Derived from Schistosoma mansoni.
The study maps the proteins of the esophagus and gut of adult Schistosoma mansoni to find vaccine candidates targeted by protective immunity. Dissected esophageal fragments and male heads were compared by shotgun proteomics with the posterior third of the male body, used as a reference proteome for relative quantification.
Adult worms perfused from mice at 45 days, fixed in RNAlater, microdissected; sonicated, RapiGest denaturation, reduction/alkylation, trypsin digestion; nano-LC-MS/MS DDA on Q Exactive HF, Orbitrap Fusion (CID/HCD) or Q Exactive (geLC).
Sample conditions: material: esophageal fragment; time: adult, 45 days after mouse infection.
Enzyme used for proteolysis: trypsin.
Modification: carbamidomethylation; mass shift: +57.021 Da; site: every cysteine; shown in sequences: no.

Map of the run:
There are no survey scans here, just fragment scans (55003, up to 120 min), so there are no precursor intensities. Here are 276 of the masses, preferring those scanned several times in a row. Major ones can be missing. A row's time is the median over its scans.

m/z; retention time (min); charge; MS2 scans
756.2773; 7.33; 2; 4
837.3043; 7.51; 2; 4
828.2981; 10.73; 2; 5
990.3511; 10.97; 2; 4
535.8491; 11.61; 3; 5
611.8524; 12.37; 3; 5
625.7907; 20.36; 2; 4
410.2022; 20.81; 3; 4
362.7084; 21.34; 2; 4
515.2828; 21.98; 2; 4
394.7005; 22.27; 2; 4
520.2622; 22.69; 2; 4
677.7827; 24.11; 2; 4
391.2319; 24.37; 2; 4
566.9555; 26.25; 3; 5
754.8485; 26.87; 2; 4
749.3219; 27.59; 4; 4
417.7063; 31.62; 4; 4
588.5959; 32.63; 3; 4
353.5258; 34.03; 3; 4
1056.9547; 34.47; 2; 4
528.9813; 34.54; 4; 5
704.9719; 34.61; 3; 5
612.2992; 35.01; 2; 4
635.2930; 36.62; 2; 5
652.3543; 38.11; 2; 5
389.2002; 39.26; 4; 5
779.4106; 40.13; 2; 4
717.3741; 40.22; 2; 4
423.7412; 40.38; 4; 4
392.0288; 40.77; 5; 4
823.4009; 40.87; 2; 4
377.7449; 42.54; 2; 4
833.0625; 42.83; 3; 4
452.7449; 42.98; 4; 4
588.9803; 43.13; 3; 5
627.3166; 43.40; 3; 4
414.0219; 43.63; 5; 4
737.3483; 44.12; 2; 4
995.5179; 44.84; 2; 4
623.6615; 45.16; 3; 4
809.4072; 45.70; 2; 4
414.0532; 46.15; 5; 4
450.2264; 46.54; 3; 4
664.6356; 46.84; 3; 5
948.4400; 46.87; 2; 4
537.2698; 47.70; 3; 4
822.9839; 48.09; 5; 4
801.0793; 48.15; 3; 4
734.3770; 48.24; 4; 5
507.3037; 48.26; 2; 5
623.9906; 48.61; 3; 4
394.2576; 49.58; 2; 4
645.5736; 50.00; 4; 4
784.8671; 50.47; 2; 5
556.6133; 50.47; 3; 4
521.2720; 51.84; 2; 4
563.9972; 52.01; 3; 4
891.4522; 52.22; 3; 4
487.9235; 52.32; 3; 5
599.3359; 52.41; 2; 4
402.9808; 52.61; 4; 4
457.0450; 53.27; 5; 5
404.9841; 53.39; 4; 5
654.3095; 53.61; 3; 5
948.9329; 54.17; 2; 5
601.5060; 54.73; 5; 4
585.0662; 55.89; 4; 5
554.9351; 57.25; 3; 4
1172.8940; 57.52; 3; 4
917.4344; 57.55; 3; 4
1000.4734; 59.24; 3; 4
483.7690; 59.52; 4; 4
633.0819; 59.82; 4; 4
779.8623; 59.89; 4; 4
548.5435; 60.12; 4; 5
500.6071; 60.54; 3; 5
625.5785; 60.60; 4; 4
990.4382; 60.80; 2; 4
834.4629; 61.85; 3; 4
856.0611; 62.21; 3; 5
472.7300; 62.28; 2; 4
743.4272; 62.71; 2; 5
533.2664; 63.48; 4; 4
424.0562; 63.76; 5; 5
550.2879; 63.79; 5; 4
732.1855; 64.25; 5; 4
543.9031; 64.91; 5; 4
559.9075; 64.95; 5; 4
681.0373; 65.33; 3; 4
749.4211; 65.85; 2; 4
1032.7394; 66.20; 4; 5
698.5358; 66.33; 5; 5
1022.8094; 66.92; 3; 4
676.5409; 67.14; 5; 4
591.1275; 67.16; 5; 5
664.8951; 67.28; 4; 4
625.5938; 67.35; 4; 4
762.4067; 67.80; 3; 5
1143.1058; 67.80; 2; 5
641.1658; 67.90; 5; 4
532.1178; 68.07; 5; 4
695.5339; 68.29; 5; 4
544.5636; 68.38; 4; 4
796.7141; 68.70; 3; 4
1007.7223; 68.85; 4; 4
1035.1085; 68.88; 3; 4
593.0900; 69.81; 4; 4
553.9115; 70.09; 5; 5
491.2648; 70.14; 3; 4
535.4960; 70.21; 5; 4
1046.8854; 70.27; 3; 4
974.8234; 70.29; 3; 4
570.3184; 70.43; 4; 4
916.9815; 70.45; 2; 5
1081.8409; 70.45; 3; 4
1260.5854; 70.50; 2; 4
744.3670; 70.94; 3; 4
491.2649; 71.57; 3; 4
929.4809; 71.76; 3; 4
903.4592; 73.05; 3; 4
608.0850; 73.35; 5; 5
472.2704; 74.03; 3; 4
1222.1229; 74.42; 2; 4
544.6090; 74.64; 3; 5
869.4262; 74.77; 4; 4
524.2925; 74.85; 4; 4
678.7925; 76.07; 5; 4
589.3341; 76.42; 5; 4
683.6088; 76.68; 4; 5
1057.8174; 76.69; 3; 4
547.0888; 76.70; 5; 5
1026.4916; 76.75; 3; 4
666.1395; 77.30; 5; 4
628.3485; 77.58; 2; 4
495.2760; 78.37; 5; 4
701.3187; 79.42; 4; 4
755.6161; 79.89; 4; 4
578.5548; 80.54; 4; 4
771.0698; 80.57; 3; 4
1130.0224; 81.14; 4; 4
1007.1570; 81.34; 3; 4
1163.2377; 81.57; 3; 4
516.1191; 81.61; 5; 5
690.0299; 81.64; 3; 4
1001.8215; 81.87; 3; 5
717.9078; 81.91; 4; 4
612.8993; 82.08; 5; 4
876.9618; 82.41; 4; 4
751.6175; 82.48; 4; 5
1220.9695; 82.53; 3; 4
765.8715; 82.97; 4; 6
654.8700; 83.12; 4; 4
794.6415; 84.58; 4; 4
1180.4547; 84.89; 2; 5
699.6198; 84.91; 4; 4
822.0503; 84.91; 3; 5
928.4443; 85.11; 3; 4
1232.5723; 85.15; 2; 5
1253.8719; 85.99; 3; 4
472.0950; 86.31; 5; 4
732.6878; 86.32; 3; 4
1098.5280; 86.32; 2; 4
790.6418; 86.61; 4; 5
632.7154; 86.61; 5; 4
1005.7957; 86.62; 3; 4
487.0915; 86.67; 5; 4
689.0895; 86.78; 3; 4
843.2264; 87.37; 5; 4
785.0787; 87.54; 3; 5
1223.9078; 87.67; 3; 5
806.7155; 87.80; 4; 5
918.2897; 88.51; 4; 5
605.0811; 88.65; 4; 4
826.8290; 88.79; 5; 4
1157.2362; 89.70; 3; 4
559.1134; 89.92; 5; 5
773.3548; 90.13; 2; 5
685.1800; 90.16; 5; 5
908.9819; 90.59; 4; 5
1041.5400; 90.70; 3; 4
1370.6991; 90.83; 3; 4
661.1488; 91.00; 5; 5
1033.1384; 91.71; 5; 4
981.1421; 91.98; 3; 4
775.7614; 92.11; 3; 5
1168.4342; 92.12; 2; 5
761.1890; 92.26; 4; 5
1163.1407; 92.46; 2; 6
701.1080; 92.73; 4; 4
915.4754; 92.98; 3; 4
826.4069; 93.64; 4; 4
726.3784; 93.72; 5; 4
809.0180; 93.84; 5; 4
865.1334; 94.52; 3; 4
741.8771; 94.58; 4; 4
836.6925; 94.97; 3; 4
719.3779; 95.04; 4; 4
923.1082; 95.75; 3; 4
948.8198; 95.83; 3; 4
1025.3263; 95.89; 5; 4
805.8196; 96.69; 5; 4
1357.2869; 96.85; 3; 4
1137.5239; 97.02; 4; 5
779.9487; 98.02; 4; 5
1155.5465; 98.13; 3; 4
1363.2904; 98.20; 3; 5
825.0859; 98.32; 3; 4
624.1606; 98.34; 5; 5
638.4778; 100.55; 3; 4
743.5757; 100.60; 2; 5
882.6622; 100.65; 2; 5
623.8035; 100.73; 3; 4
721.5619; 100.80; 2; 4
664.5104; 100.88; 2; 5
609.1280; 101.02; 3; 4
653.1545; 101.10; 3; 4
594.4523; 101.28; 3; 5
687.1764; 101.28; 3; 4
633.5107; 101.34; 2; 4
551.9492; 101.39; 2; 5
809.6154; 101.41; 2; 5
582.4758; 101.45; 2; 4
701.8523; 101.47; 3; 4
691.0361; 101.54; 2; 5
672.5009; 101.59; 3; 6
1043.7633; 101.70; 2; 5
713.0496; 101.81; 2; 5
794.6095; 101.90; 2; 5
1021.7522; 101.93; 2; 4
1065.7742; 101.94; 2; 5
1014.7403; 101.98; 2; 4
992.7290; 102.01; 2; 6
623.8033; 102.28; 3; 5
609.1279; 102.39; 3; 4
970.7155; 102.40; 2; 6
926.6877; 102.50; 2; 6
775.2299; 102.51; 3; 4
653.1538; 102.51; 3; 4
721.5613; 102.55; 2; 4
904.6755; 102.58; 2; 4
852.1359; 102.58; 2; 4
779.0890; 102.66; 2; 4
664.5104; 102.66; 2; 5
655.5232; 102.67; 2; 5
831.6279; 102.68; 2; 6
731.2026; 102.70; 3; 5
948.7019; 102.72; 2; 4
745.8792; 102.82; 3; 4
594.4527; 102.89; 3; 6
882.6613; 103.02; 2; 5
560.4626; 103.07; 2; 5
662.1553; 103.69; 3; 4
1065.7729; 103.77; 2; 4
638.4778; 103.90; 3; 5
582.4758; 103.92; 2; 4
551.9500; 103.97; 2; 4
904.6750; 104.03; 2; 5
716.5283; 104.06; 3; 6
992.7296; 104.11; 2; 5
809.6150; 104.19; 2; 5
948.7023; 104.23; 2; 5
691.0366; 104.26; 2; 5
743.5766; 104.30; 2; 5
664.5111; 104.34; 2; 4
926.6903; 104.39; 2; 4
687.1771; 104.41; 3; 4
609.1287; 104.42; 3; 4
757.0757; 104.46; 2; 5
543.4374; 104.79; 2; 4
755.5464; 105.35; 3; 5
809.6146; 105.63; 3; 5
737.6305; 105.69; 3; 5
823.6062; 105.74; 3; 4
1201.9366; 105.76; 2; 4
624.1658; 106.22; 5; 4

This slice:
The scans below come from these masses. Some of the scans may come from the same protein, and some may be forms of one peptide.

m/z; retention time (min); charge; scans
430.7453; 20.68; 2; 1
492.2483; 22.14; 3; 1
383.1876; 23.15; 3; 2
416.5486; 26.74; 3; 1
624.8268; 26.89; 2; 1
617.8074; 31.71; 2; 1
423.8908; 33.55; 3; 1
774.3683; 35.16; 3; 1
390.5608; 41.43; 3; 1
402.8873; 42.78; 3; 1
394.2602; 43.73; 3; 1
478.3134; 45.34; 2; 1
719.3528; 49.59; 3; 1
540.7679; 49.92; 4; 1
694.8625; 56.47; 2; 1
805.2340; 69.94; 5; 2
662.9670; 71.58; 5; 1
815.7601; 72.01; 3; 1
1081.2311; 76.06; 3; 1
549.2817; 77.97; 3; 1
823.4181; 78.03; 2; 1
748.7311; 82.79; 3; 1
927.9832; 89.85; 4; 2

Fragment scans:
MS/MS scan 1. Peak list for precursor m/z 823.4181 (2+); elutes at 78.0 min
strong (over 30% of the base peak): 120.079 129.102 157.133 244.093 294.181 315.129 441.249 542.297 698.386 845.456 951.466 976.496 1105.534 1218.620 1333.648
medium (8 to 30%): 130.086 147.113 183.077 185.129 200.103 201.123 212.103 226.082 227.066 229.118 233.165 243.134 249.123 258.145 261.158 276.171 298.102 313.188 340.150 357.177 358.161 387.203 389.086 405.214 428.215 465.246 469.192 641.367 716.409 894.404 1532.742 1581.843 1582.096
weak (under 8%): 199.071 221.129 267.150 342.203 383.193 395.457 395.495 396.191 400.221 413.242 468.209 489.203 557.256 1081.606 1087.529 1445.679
Ion assignments: 147.113 is y1 +K, 294.181 is y2 +F, 441.249 is y3 +F, 542.297 is y4 +T, 641.367 is y5 +V, 698.386 is y6 +G, 845.456 is y7 +F, 976.496 is y8 +M, 1105.534 is y9 +E, 1218.620 is y10 +L, 1333.648 is y11 +D, 1532.742 is y13 +AQ, 185.129 is b2 +IA, 313.188 is b3 +Q, 428.215 is b4 +D, 129.102 is y1-H2O, 130.086 is y1-NH3, 276.171 is y2-H2O, 157.133 is a2, 400.221 is a4, 200.103 is int. AQ, 201.123 is int. VT, 221.129 is int. TF-CO, 229.118 is int. DL, 243.134 is int. LE, 244.093 is int. QD, 249.123 is int. TF, 258.145 is int. GVT, 315.129 is int. AQD, 340.150 is int. DLE-H2O, 357.177 is int. QDL, 358.161 is int. DLE, 396.191 is int. TFF, 405.214 is int. FGVT, 489.203 is int. DLEM, 120.079 is imm F
Interpretation: IAQDLEMFGVTFFK 99%
Source protein: Putative merlin/moesin/ezrin/radixin (G4VND1)

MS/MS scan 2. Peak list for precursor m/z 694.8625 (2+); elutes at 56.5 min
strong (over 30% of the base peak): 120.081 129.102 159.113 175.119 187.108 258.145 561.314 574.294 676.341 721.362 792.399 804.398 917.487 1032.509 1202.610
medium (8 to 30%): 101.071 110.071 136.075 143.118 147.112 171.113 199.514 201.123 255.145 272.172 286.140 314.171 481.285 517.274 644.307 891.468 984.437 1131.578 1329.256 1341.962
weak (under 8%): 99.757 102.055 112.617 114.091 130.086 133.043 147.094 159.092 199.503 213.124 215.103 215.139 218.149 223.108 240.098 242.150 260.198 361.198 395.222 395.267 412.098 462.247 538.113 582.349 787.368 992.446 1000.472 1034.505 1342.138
Ion assignments: 175.119 is y1 +R, 361.198 is y2 +W, 462.247 is y3 +T, 561.314 is y4 +V, 676.341 is y5 +D, 804.398 is y6 +Q, 917.487 is y7 +I, 1032.509 is y8 +D, 1131.578 is y9 +V, 1202.610 is y10 +A, 187.108 is b2 +SV, 258.145 is b3 +A, 787.368 is y6-NH3, 159.113 is a2, 143.118 is int. VA-CO, 171.113 is int. VA, 201.123 is int. VT, 215.103 is int. VD, 242.150 is int. IQ, 286.140 is int. AVD, 101.071 is imm Q, 159.092 is imm W
Interpretation: SVAVDIQDVTWR 99%
Source protein: Peptide-N(4)-(N-acetyl-beta-glucosaminyl)asparagine amidase (A0A3Q0KE68)
Likely co-fragmented peptide: NPSTLMTTSCVVAFGSSAPR (3+), giving 272.172 is y2, 517.274 is y5, 574.294 is y6, 644.307 is b6, 721.362 is y7, 792.399 is y8, 891.468 is y9

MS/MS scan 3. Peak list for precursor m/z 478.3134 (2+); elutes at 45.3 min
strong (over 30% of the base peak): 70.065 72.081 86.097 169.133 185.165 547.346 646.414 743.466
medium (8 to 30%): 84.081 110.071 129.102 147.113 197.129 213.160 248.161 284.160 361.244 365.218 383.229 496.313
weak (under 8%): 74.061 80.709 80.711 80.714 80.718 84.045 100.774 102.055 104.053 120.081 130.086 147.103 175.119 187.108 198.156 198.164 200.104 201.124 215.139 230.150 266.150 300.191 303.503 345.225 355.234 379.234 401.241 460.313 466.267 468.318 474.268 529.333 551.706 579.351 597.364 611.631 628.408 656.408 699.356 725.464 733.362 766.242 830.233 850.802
Ion assignments: 147.113 is y1 +K, 248.161 is y2 +T, 361.244 is y3 +L, 460.313 is y4 +V, 547.346 is y5 +S, 646.414 is y6 +V, 743.466 is y7 +P, 213.160 is b2 +LV, 496.313 is b5 +PVS, 129.102 is y1-H2O, 130.086 is y1-NH3, 230.150 is y2-H2O, 529.333 is y5-H2O, 628.408 is y6-H2O, 185.165 is a2, 468.318 is a5, 169.133 is int. VP-CO, 187.108 is int. VS, 197.129 is int. VP, 215.139 is int. LT, 266.150 is int. PVS-H2O, 284.160 is int. PVS, 300.191 is int. SVL, 383.229 is int. VPVS, 401.241 is int. SVLT, 597.364 is int. PVSVLT, 70.065 is imm P, 72.081 is imm V, 74.061 is imm T, 84.081 is imm K-NH3, 86.097 is imm L/I
Interpretation: LVPVSVLTK 99%
Source protein: Putative merlin/moesin/ezrin/radixin (G4VND1)

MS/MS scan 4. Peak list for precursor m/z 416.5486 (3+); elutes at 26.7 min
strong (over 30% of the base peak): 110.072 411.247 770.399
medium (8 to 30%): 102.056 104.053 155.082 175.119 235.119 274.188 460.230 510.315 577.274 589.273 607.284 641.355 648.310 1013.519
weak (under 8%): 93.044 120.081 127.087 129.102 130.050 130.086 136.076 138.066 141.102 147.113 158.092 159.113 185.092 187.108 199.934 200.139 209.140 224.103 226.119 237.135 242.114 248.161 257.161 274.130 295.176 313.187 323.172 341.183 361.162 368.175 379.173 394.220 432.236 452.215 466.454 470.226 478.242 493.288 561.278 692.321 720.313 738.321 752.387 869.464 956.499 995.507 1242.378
Ion assignments: 175.119 is y1 +R, 274.188 is y2 +V, 411.247 is y3 +H, 510.315 is y4 +V, 641.355 is y5 +M, 770.399 is y6 +E, 869.464 is y7 +V, 956.499 is y8 +S, 1013.519 is y9 +G, 235.119 is b2 +HP, 379.173 is b4 +GS, 478.242 is b5 +V, 607.284 is b6 +E, 738.321 is b7 +M, 158.092 is y1-NH3, 257.161 is y2-NH3, 394.220 is y3-NH3, 493.288 is y4-NH3, 752.387 is y6-H2O, 995.507 is y9-H2O, 274.130 is b3-H2O, 361.162 is b4-H2O, 460.230 is b5-H2O, 589.273 is b6-H2O, 720.313 is b7-H2O, 127.087 is int. PG-CO, 155.082 is int. PG, 159.113 is int. SV-CO, 187.108 is int. SV, 209.140 is int. VH-CO, 224.103 is int. PGS-H2O, 237.135 is int. VH, 242.114 is int. PGS, 341.183 is int. PGSV, 368.175 is int. MVH, 470.226 is int. PGSVE, 102.056 is imm E, 104.053 is imm M, 110.072 is imm H
Interpretation: HPGSVEMVHVR 99%
Source protein: 40S ribosomal protein S4 (G4VS96)

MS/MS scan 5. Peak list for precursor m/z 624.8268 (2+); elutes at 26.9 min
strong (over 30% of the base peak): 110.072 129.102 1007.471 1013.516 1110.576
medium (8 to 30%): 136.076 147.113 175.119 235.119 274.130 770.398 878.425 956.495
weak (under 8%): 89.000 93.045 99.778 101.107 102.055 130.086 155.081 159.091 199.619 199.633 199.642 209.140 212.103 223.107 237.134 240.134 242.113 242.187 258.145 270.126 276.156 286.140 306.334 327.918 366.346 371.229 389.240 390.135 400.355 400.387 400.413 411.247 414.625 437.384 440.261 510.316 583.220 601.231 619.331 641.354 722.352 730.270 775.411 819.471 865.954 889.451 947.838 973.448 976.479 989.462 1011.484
Ion assignments: 175.119 is y1 +R, 411.247 is y3 +HV, 510.316 is y4 +V, 641.354 is y5 +M, 770.398 is y6 +E, 956.495 is y8 +SV, 1013.516 is y9 +G, 1110.576 is y10 +P, 235.119 is b2 +HP, 274.130 is b3-H2O, 242.113 is int. PGS, 102.055 is imm E, 110.072 is imm H
Interpretation: HPGSVEMVHVR at M+1 90%
Source protein: 40S ribosomal protein S4 (G4VS96)

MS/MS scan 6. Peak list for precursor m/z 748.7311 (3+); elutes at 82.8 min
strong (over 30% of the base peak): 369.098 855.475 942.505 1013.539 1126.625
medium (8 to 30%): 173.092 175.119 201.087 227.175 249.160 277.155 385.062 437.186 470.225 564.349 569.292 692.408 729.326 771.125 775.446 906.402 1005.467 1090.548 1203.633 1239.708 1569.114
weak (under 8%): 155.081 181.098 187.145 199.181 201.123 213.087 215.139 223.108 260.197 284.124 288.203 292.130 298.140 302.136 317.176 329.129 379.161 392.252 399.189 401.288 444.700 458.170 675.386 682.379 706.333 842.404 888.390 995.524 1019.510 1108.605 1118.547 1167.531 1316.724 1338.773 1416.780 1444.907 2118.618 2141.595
Ion assignments: 175.119 is y1 +R, 288.203 is y2 +I, 401.288 is y3 +L, 564.349 is y4 +Y, 692.408 is y5 +Q, 855.475 is y6 +Y, 942.505 is y7 +S, 1013.539 is y8 +A, 1126.625 is y9 +L, 1239.708 is y10 +L, 1338.773 is y11 +V, 277.155 is b2 +IY, 437.186 is b3 +C, 906.402 is b8, 1005.467 is b9 +V, 1118.547 is b10 +L, 675.386 is y5-NH3, 995.524 is y8-H2O, 1108.605 is y9-H2O, 888.390 is b8-H2O, 249.160 is a2, 155.081 is int. TA-H2O, 173.092 is int. TA, 199.181 is int. LL-CO, 201.087 is int. AE, 227.175 is int. LL, 284.124 is int. AET-H2O, 292.130 is int. YQ, 298.140 is int. PAE, 302.136 is int. AET, 329.129 is int. CPA, 379.161 is int. SYQ, 399.189 is int. PAET, 458.170 is int. CPAE, 470.225 is int. PAETA, 569.292 is int. PAETAV
Interpretation: IYCPAETAVLLASYQYLIR 99%
Source protein: Putative merlin/moesin/ezrin/radixin (G4VND1)

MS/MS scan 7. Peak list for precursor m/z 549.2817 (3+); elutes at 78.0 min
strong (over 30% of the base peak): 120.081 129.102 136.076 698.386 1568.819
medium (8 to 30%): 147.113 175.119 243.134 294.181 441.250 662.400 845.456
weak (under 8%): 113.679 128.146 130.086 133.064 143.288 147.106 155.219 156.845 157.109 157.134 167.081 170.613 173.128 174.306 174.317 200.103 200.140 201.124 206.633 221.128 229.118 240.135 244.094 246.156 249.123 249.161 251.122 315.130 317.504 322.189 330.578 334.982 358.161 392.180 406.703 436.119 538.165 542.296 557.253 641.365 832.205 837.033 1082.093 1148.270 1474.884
Same neutral mass as scan 1, at another charge and at about the same time. Recurring here: that scan's y1, y2, y3, y4, y5, y6 and y7.
Ion assignments: 147.113 is y1 +K, 294.181 is y2 +F, 441.250 is y3 +F, 221.128 is y3++, 542.296 is y4 +T, 641.365 is y5 +V, 698.386 is y6 +G, 845.456 is y7 +F, 129.102 is y1-H2O, 130.086 is y1-NH3, 157.134 is a2, 173.128 is int. VT-CO, 200.103 is int. AQ, 201.124 is int. VT, 229.118 is int. DL, 243.134 is int. LE, 244.094 is int. QD, 249.123 is int. TF, 315.130 is int. AQD, 358.161 is int. DLE, 120.081 is imm F
Interpretation: IAQDLEMFGVTFFK 99%
Source protein: Putative merlin/moesin/ezrin/radixin (G4VND1)

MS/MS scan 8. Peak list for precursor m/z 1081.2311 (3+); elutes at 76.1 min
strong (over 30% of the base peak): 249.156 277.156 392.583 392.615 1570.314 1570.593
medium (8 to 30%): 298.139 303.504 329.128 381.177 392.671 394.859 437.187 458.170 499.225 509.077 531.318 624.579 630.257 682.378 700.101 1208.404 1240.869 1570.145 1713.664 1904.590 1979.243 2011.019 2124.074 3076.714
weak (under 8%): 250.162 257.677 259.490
Compared with scan 6, the neutral mass is about 997.50 Da heavier. The peaks in common include that scan's b2 and b3. Moved by the same mass: that scan's y8 to 2011.019 (y18 here).
Ion assignments: 531.318 is y5, 2011.019 is y18, 2124.074 is y19 +L, 277.156 is b2 +IY, 437.187 is b3 +C, 249.156 is a2, 298.139 is int. PAE, 329.128 is int. CPA, 458.170 is int. CPAE
Interpretation: IYCPAETAVLLASYQYLIRNEANGPSTVK 60%
Source protein: Putative merlin/moesin/ezrin/radixin (G4VND1), if the peptide is right

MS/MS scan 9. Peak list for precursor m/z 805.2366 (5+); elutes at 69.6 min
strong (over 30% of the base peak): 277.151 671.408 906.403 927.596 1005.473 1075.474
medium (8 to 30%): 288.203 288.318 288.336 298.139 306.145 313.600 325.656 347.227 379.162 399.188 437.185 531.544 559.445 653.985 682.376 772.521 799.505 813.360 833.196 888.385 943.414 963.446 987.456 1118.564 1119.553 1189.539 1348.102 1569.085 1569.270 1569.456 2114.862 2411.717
Against scan 6, this peptide measures about 1777.98 Da heavier. Shared peaks include that scan's b2, b3, b8, b9 and b10.
Ion assignments: 347.227 is y3 +ISK, 671.408 is y6 +PLN, 799.505 is y7 +K, 927.596 is y8 +K, 277.151 is b2 +IY, 437.185 is b3 +C, 906.403 is b8, 1005.473 is b9 +V, 1118.564 is b10 +L, 888.385 is b8-H2O, 987.456 is b9-H2O, 298.139 is int. PAE, 379.162 is int. SYQ, 399.188 is int. PAET
Interpretation: IYCPAETAVLLASYQYLIRNEANGPSTVKKPLNISK 90%
Source protein: Putative merlin/moesin/ezrin/radixin (G4VND1)

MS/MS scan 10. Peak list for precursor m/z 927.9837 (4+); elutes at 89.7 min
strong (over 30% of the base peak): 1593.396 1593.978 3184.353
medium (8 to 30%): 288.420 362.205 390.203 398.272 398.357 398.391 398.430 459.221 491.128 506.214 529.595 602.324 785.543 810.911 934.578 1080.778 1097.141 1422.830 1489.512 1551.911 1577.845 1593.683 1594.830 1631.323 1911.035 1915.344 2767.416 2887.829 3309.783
Ion assignments: no ion series assigned
Interpretation: none found

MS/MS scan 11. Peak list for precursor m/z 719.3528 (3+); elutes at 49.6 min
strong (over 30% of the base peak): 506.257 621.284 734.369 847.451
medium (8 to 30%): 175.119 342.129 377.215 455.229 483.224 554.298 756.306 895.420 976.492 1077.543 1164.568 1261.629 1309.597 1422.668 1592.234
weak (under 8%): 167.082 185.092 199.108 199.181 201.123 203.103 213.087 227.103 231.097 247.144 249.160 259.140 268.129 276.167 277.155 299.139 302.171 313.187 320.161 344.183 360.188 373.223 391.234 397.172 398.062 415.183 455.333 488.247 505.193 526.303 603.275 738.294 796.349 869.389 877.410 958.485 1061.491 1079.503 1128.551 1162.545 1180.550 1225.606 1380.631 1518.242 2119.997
Ion assignments: 175.119 is y1 +R, 276.167 is y2 +T, 377.215 is y3 +T, 506.257 is y4 +E, 621.284 is y5 +D, 734.369 is y6 +I, 847.451 is y7 +L, 976.492 is y8 +E, 1077.543 is y9 +T, 1164.568 is y10 +S, 1261.629 is y11 +P, 391.234 is b3 +VKY, 554.298 is b4 +Y, 895.420 is b7 +PED, 1079.503 is b9 +PS, 1180.550 is b10 +T, 1309.597 is b11 +E, 1422.668 is b12 +L, 259.140 is y2-NH3, 360.188 is y3-NH3, 488.247 is y4-H2O, 603.275 is y5-H2O, 958.485 is y8-H2O, 373.223 is b3-H2O, 877.410 is b7-H2O, 1061.491 is b9-H2O, 1162.545 is b10-H2O, 526.303 is a4, 167.082 is int. PS-H2O, 185.092 is int. PS, 199.108 is int. PE-CO, 203.103 is int. TT, 213.087 is int. DP, 227.103 is int. PE, 231.097 is int. TE, 342.129 is int. PED, 344.183 is int. TEL, 415.183 is int. PSTE, 455.229 is int. KYY, 505.193 is int. YPED
Interpretation: VKYYPEDPSTELIDETTR 99%
Source protein: Putative merlin/moesin/ezrin/radixin (G4VND1)

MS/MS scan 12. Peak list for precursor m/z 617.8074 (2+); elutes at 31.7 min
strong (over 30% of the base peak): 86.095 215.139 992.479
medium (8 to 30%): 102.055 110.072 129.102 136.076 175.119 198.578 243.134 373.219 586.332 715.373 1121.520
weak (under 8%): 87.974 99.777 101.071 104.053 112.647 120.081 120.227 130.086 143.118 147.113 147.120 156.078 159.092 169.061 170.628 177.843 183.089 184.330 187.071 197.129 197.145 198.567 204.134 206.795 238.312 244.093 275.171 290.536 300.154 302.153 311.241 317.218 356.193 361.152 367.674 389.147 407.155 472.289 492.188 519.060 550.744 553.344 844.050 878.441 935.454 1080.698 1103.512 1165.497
Ion assignments: 175.119 is y1 +R, 373.219 is y3 +PT, 472.289 is y4 +V, 586.332 is y5 +N, 715.373 is y6 +E, 878.441 is y7 +Y, 935.454 is y8 +G, 992.479 is y9 +G, 1121.520 is y10 +E, 243.134 is b2 +LE, 300.154 is b3 +G, 356.193 is y3-NH3, 1103.512 is y10-H2O, 215.139 is a2, 169.061 is int. EG-H2O, 187.071 is int. EG, 197.129 is int. VP, 244.093 is int. EN, 389.147 is int. YEN-H2O, 407.155 is int. YEN, 86.095 is imm L/I, 102.055 is imm E, 136.076 is imm Y
Interpretation: LEGGYENVPTR 99%
Source protein: Fe2OG dioxygenase domain-containing protein (A0A5K4FFP2)

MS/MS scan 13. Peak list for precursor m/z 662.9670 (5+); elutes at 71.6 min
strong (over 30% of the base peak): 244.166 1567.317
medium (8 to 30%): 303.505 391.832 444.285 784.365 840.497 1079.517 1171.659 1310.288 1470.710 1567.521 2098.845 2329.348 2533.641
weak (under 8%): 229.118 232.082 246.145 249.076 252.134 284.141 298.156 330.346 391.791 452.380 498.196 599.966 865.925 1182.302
Ion assignments: 244.166 is y2 +PK, 444.285 is y4 +SL, 840.497 is y7 +PWI, 498.196 is b5, 1470.710 is b13, 865.925 is b15++ +IF
Interpretation: DSTGHQFVTRLNNIFIIGKSNKPWISLPK 60%
Source protein: 40S ribosomal protein S4 (G4VS96), if the peptide is right

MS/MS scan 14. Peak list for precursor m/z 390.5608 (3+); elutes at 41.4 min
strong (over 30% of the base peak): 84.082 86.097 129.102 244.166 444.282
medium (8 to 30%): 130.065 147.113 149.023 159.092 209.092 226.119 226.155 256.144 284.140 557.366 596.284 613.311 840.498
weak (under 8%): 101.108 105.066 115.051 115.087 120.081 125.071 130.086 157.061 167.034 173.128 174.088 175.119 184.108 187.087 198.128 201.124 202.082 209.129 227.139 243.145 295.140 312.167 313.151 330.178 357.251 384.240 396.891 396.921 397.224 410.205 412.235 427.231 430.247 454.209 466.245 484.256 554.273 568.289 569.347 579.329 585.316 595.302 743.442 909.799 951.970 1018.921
Ion assignments: 147.113 is y1 +K, 244.166 is y2 +P, 357.251 is y3 +L, 444.282 is y4 +S, 557.366 is y5 +I, 743.442 is y6 +W, 840.498 is y7 +P, 202.082 is b2 +SN, 330.178 is b3 +K, 427.231 is b4 +P, 613.311 is b5 +W, 129.102 is y1-H2O, 130.086 is y1-NH3, 226.155 is y2-H2O, 227.139 is y2-NH3, 312.167 is b3-H2O, 313.151 is b3-NH3, 410.205 is b4-NH3, 595.302 is b5-H2O, 596.284 is b5-NH3, 174.088 is a2, 585.316 is a5, 173.128 is int. IS-CO, 201.124 is int. IS, 243.145 is int. NK, 256.144 is int. PW-CO, 284.140 is int. PW, 397.224 is int. PWI, 412.235 is int. KPW, 484.256 is int. PWIS, 84.082 is imm K-NH3, 86.097 is imm L/I, 101.108 is imm K, 159.092 is imm W
Interpretation: SNKPWISLPK 99%
Source protein: 40S ribosomal protein S4 (G4VS96)

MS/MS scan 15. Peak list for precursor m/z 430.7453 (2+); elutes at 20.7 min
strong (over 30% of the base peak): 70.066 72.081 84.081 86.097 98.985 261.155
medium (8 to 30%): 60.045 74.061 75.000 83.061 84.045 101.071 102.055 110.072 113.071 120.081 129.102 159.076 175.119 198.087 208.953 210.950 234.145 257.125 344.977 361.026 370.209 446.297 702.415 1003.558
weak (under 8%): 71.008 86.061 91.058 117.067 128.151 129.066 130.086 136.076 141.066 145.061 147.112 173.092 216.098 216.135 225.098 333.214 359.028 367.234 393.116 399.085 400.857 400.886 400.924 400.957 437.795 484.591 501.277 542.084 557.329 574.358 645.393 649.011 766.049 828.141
Ion assignments: 147.112 is y1 +K, 234.145 is y2 +S, 333.214 is y3 +V, 446.297 is y4 +L, 574.358 is y5 +Q, 645.393 is y6 +A, 702.415 is y7 +G, 159.076 is b2 +AS, 216.098 is b3 +G, 129.102 is y1-H2O, 130.086 is y1-NH3, 216.135 is y2-H2O, 557.329 is y5-NH3, 141.066 is b2-H2O, 198.087 is b3-H2O, 257.125 is int. GAQ, 370.209 is int. GAQL, 60.045 is imm S, 72.081 is imm V, 84.045 is imm Q-NH3, 84.081 is imm K-NH3, 86.097 is imm L/I, 101.071 is imm Q
Interpretation: ASGAQLVSK 99%
Source protein: Putative merlin/moesin/ezrin/radixin (G4VND1)

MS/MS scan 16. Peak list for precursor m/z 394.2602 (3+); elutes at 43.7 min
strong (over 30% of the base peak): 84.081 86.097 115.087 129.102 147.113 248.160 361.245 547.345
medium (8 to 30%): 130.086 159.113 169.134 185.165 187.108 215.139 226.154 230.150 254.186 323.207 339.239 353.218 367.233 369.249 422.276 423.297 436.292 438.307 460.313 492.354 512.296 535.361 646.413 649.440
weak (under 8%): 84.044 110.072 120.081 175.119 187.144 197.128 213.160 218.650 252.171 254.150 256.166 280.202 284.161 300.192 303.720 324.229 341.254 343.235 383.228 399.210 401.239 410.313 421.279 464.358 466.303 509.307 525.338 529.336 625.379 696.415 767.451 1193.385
Relative to scan 3, this peptide measures about 225.15 Da heavier. The peaks in common include that scan's y1, y2, y3, y4, y5 and y6. Moved by the same mass: scan 3's b2 to 438.307 (b4 here).
Ion assignments: 147.113 is y1 +K, 248.160 is y2 +T, 361.245 is y3 +L, 460.313 is y4 +V, 547.345 is y5 +S, 646.413 is y6 +V, 226.154 is b2 +PK, 339.239 is b3 +L, 438.307 is b4 +V, 535.361 is b5 +P, 129.102 is y1-H2O, 130.086 is y1-NH3, 230.150 is y2-H2O, 343.235 is y3-H2O, 529.336 is y5-H2O, 421.279 is b4-NH3, 410.313 is a4, 159.113 is int. VS-CO, 169.134 is int. VP-CO, 185.165 is int. LV-CO, 187.108 is int. VS, 187.144 is int. LT-CO, 197.128 is int. VP, 213.160 is int. LV, 215.139 is int. LT, 284.161 is int. PVS, 300.192 is int. SVL, 341.254 is int. KLV, 383.228 is int. VPVS, 401.239 is int. SVLT, 84.081 is imm K-NH3, 86.097 is imm L/I
Interpretation: PKLVPVSVLTK 99%
Source protein: Putative merlin/moesin/ezrin/radixin (G4VND1)
Likely co-fragmented peptide: LKGTAPEIAAIIHSR (4+), giving 175.119 is y1, 399.210 is y3, 512.296 is y4, 625.379 is y5, 696.415 is y6, 767.451 is y7

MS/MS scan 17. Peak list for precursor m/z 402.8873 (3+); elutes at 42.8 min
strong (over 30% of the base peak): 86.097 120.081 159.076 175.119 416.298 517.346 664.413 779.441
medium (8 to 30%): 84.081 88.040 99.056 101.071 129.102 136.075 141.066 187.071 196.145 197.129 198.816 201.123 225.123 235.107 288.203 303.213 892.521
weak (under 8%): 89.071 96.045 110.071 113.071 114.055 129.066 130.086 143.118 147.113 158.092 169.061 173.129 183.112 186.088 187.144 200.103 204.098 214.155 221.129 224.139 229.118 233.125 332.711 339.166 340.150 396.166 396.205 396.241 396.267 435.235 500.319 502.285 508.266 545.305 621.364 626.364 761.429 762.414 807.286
Ion assignments: 175.119 is y1 +R, 303.213 is y2 +K, 416.298 is y3 +L, 517.346 is y4 +T, 664.413 is y5 +F, 332.711 is y5++, 779.441 is y6 +D, 892.521 is y7 +L, 187.071 is b2 +DA, 158.092 is y1-NH3, 500.319 is y4-NH3, 761.429 is y6-H2O, 762.414 is y6-NH3, 502.285 is y8-NH3++, 169.061 is b2-H2O, 88.040 is a1, 159.076 is a2, 200.103 is int. AQ, 201.123 is int. LD-CO, 229.118 is int. LD, 84.081 is imm K-NH3, 86.097 is imm L/I, 101.071 is imm Q, 120.081 is imm F
Interpretation: DAQLDFTLKR 99%
Source protein: Putative merlin/moesin/ezrin/radixin (G4VND1)

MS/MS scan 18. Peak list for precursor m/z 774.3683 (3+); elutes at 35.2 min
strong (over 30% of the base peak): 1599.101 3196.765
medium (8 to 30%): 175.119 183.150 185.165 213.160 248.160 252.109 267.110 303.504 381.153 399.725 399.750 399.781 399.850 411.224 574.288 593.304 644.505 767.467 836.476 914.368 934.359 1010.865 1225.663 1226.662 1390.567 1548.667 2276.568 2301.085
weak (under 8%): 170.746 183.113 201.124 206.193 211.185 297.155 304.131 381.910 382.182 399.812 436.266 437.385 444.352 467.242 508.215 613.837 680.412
Ion assignments: 248.160 is y2 +TK, 411.224 is y3 +Y, 574.288 is y4 +Y, 1390.567 is y11, 213.160 is b2 +IV, 593.304 is b5 +NHE, 297.155 is b5++, 185.165 is a2, 381.153 is int. NHE
Interpretation: IVNHEPIKDDDDDQLYYTK 90%
Source protein: Fe2OG dioxygenase domain-containing protein (A0A5K4FFP2)

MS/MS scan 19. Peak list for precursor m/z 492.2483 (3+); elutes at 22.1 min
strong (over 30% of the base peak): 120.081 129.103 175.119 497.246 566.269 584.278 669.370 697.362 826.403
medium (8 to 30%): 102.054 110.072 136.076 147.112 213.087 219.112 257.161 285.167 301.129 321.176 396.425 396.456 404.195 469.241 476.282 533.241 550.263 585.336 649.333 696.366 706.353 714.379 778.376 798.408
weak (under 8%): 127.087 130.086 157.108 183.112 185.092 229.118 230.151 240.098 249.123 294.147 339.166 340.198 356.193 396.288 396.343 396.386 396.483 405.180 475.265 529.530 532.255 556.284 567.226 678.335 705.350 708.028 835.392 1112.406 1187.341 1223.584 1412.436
Ion assignments: 147.112 is y1 +K, 294.147 is y2 +M(+15.99), 550.263 is y4 +QQ, 649.333 is y5 +V, 778.376 is y6 +E, 285.167 is b2 +RQ, 497.246 is b4 +PD, 584.278 is b5 +S, 697.362 is b6 +I, 826.403 is b7 +E, 129.103 is y1-H2O, 130.086 is y1-NH3, 230.151 is y2-CH4SO, 404.195 is y3-H2O, 405.180 is y3-NH3, 532.255 is y4-H2O, 533.241 is y4-NH3, 585.336 is y5-CH4SO, 714.379 is y6-CH4SO, 566.269 is b5-H2O, 556.284 is a5, 669.370 is a6, 798.408 is a7, 356.193 is int. VQQ, 102.054 is imm E
Interpretation: RQPDSIEVQQM(+15.99)K 99%
Source protein: Putative merlin/moesin/ezrin/radixin (G4VND1)

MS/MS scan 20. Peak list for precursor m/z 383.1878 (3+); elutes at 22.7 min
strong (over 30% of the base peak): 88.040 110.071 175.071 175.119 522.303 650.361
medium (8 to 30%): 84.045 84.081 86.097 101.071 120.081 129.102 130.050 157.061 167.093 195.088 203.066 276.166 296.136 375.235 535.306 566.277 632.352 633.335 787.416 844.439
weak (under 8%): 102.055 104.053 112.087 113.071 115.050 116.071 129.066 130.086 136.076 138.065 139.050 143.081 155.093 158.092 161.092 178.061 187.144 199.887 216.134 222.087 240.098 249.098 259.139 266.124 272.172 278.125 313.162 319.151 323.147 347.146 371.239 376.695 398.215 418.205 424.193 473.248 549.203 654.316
Ion assignments: 175.119 is y1 +R, 276.166 is y2 +T, 375.235 is y3 +V, 522.303 is y4 +F, 650.361 is y5 +Q, 787.416 is y6 +H, 844.439 is y7 +G, 473.248 is y8++ +T, 203.066 is b2 +DS, 158.092 is y1-NH3, 259.139 is y2-NH3, 632.352 is y5-H2O, 633.335 is y5-NH3, 88.040 is a1, 175.071 is a2, 167.093 is int. GH-CO, 195.088 is int. GH, 266.124 is int. HQ, 278.125 is int. TGH-H2O, 296.136 is int. TGH, 323.147 is int. GHQ, 424.193 is int. TGHQ, 84.045 is imm Q-NH3, 101.071 is imm Q, 110.071 is imm H, 112.087 is imm R-NH3, 120.081 is imm F
Interpretation: DSTGHQFVTR 99%
Source protein: 40S ribosomal protein S4 (G4VS96)

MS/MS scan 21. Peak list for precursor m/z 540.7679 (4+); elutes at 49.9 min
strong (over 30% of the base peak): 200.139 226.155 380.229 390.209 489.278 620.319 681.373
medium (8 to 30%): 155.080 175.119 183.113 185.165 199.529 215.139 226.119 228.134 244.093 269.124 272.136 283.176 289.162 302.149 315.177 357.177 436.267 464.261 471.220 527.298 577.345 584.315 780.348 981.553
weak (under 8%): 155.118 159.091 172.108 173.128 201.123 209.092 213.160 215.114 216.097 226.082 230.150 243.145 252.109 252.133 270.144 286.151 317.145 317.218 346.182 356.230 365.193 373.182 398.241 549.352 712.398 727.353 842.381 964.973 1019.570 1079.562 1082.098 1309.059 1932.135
Ion assignments: 175.119 is y1 +R, 289.162 is y3 +GG, 390.209 is y4 +T, 489.278 is y5 +V, 620.319 is y6 +M, 780.348 is y7 +C, 213.160 is b2 +VL, 464.261 is b4 +NH, 577.345 is b5 +I, 981.553 is b8 +KFE, 215.114 is y2-NH3, 272.136 is y3-NH3, 373.182 is y4-NH3, 302.149 is y6-NH3++, 185.165 is a2, 436.267 is a4, 549.352 is a5, 216.097 is int. TGG, 269.124 is int. PGN, 365.193 is int. LNH
Interpretation: VLNHIKFEPGNMCMVTGGR 99%
Source protein: 40S ribosomal protein S4 (G4VS96)

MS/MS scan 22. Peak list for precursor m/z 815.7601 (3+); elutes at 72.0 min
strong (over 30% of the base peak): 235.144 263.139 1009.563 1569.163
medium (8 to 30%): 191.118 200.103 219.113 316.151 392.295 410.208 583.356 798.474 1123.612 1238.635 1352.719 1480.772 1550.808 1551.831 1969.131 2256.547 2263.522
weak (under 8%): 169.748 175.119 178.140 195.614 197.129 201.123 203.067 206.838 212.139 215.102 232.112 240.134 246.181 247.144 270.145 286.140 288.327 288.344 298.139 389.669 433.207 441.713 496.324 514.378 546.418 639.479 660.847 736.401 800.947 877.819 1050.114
Ion assignments: 246.181 is y2 +VK, 496.324 is y4 +HL, 583.356 is y5 +S, 1009.563 is y9, 1123.612 is y10 +N, 1238.635 is y11 +D, 1550.808 is y14 +AQL, 263.139 is b2 +YV, 410.208 is b3 +F, 235.144 is a2, 191.118 is int. FA-CO, 200.103 is int. AQ, 201.123 is int. SI, 203.067 is int. DS, 215.102 is int. VD, 219.113 is int. FA, 247.144 is int. VF, 286.140 is int. AVD, 298.139 is int. DSI-H2O, 316.151 is int. DSI, 433.207 is int. FAVD
Interpretation: YVFAVDSIAQLDNPDTLSHLVK 90%
Source protein: Fe2OG dioxygenase domain-containing protein (A0A5K4FFP2)

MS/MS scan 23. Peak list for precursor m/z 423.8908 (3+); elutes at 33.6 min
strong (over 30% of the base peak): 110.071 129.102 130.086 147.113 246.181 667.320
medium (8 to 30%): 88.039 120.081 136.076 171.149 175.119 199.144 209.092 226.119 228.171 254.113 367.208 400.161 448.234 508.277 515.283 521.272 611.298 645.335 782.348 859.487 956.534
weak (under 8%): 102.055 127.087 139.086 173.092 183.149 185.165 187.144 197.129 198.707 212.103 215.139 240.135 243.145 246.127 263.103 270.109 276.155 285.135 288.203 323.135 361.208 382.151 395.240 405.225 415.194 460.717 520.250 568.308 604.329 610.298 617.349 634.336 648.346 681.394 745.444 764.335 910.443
Ion assignments: 147.113 is y1 +K, 246.181 is y2 +V, 361.208 is y3 +D, 508.277 is y4 +F, 645.335 is y5 +H, 243.145 is b2 +NK, 415.194 is b4 +DG, 129.102 is y1-H2O, 130.086 is y1-NH3, 228.171 is y2-H2O, 246.127 is y4-NH3++, 448.234 is y8-NH3++, 226.119 is b2-NH3, 270.109 is int. DGP, 400.161 is int. HFD, 405.225 is int. GPLH, 610.298 is int. PLHFD, 88.039 is imm D, 110.071 is imm H, 120.081 is imm F
Interpretation: NKDGPLHFDVK 99%
Source protein: Putative merlin/moesin/ezrin/radixin (G4VND1)

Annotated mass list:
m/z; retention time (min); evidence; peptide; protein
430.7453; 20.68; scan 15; ASGAQLVSK; Putative merlin/moesin/ezrin/radixin (G4VND1)
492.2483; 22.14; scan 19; RQPDSIEVQQM(+15.99)K; Putative merlin/moesin/ezrin/radixin (G4VND1)
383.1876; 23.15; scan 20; DSTGHQFVTR; 40S ribosomal protein S4 (G4VS96)
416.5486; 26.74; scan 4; HPGSVEMVHVR; 40S ribosomal protein S4 (G4VS96)
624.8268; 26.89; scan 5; HPGSVEMVHVR at M+1; 40S ribosomal protein S4 (G4VS96)
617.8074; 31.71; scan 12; LEGGYENVPTR; Fe2OG dioxygenase domain-containing protein (A0A5K4FFP2)
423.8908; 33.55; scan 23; NKDGPLHFDVK; Putative merlin/moesin/ezrin/radixin (G4VND1)
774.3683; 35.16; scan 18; IVNHEPIKDDDDDQLYYTK; Fe2OG dioxygenase domain-containing protein (A0A5K4FFP2)
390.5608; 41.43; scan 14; SNKPWISLPK; 40S ribosomal protein S4 (G4VS96)
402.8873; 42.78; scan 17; DAQLDFTLKR; Putative merlin/moesin/ezrin/radixin (G4VND1)
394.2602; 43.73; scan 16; PKLVPVSVLTK; Putative merlin/moesin/ezrin/radixin (G4VND1)
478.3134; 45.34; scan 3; LVPVSVLTK; Putative merlin/moesin/ezrin/radixin (G4VND1)
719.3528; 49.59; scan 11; VKYYPEDPSTELIDETTR; Putative merlin/moesin/ezrin/radixin (G4VND1)
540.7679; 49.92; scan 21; VLNHIKFEPGNMCMVTGGR; 40S ribosomal protein S4 (G4VS96)
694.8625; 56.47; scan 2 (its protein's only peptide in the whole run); SVAVDIQDVTWR; Peptide-N(4)-(N-acetyl-beta-glucosaminyl)asparagine amidase (A0A3Q0KE68) (rests on one peptide)
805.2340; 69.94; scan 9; IYCPAETAVLLASYQYLIRNEANGPSTVKKPLNISK; Putative merlin/moesin/ezrin/radixin (G4VND1)
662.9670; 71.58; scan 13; DSTGHQFVTRLNNIFIIGKSNKPWISLPK (uncertain); 40S ribosomal protein S4 (G4VS96), if the peptide is right
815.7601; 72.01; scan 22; YVFAVDSIAQLDNPDTLSHLVK; Fe2OG dioxygenase domain-containing protein (A0A5K4FFP2)
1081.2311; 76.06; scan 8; IYCPAETAVLLASYQYLIRNEANGPSTVK (uncertain); Putative merlin/moesin/ezrin/radixin (G4VND1), if the peptide is right
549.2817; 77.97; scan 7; IAQDLEMFGVTFFK; Putative merlin/moesin/ezrin/radixin (G4VND1)
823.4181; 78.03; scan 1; IAQDLEMFGVTFFK; Putative merlin/moesin/ezrin/radixin (G4VND1)
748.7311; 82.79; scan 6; IYCPAETAVLLASYQYLIR; Putative merlin/moesin/ezrin/radixin (G4VND1)
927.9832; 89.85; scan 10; unknown; -

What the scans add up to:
- Scans 1, 3, 6, 7, 9, 11, 15, 16, 17, 19 and 23: 10 peptides of Putative merlin/moesin/ezrin/radixin (G4VND1). These scans cover residues 2-22, 24-32, 71-99, 115-150, 193-206 and 294-305 of its 543 residues. Scan 8 may belong here too.
- Scans 4, 5, 14, 20 and 21: 4 peptides of 40S ribosomal protein S4 (G4VS96). These scans cover residues 170-188, 202-222 and 232-241 of its 264 residues. Scan 13 may belong here too.
- Scans 12, 18 and 22: 3 peptides of Fe2OG dioxygenase domain-containing protein (A0A5K4FFP2). These scans cover residues 167-185, 375-396 and 583-593 of its 721 residues.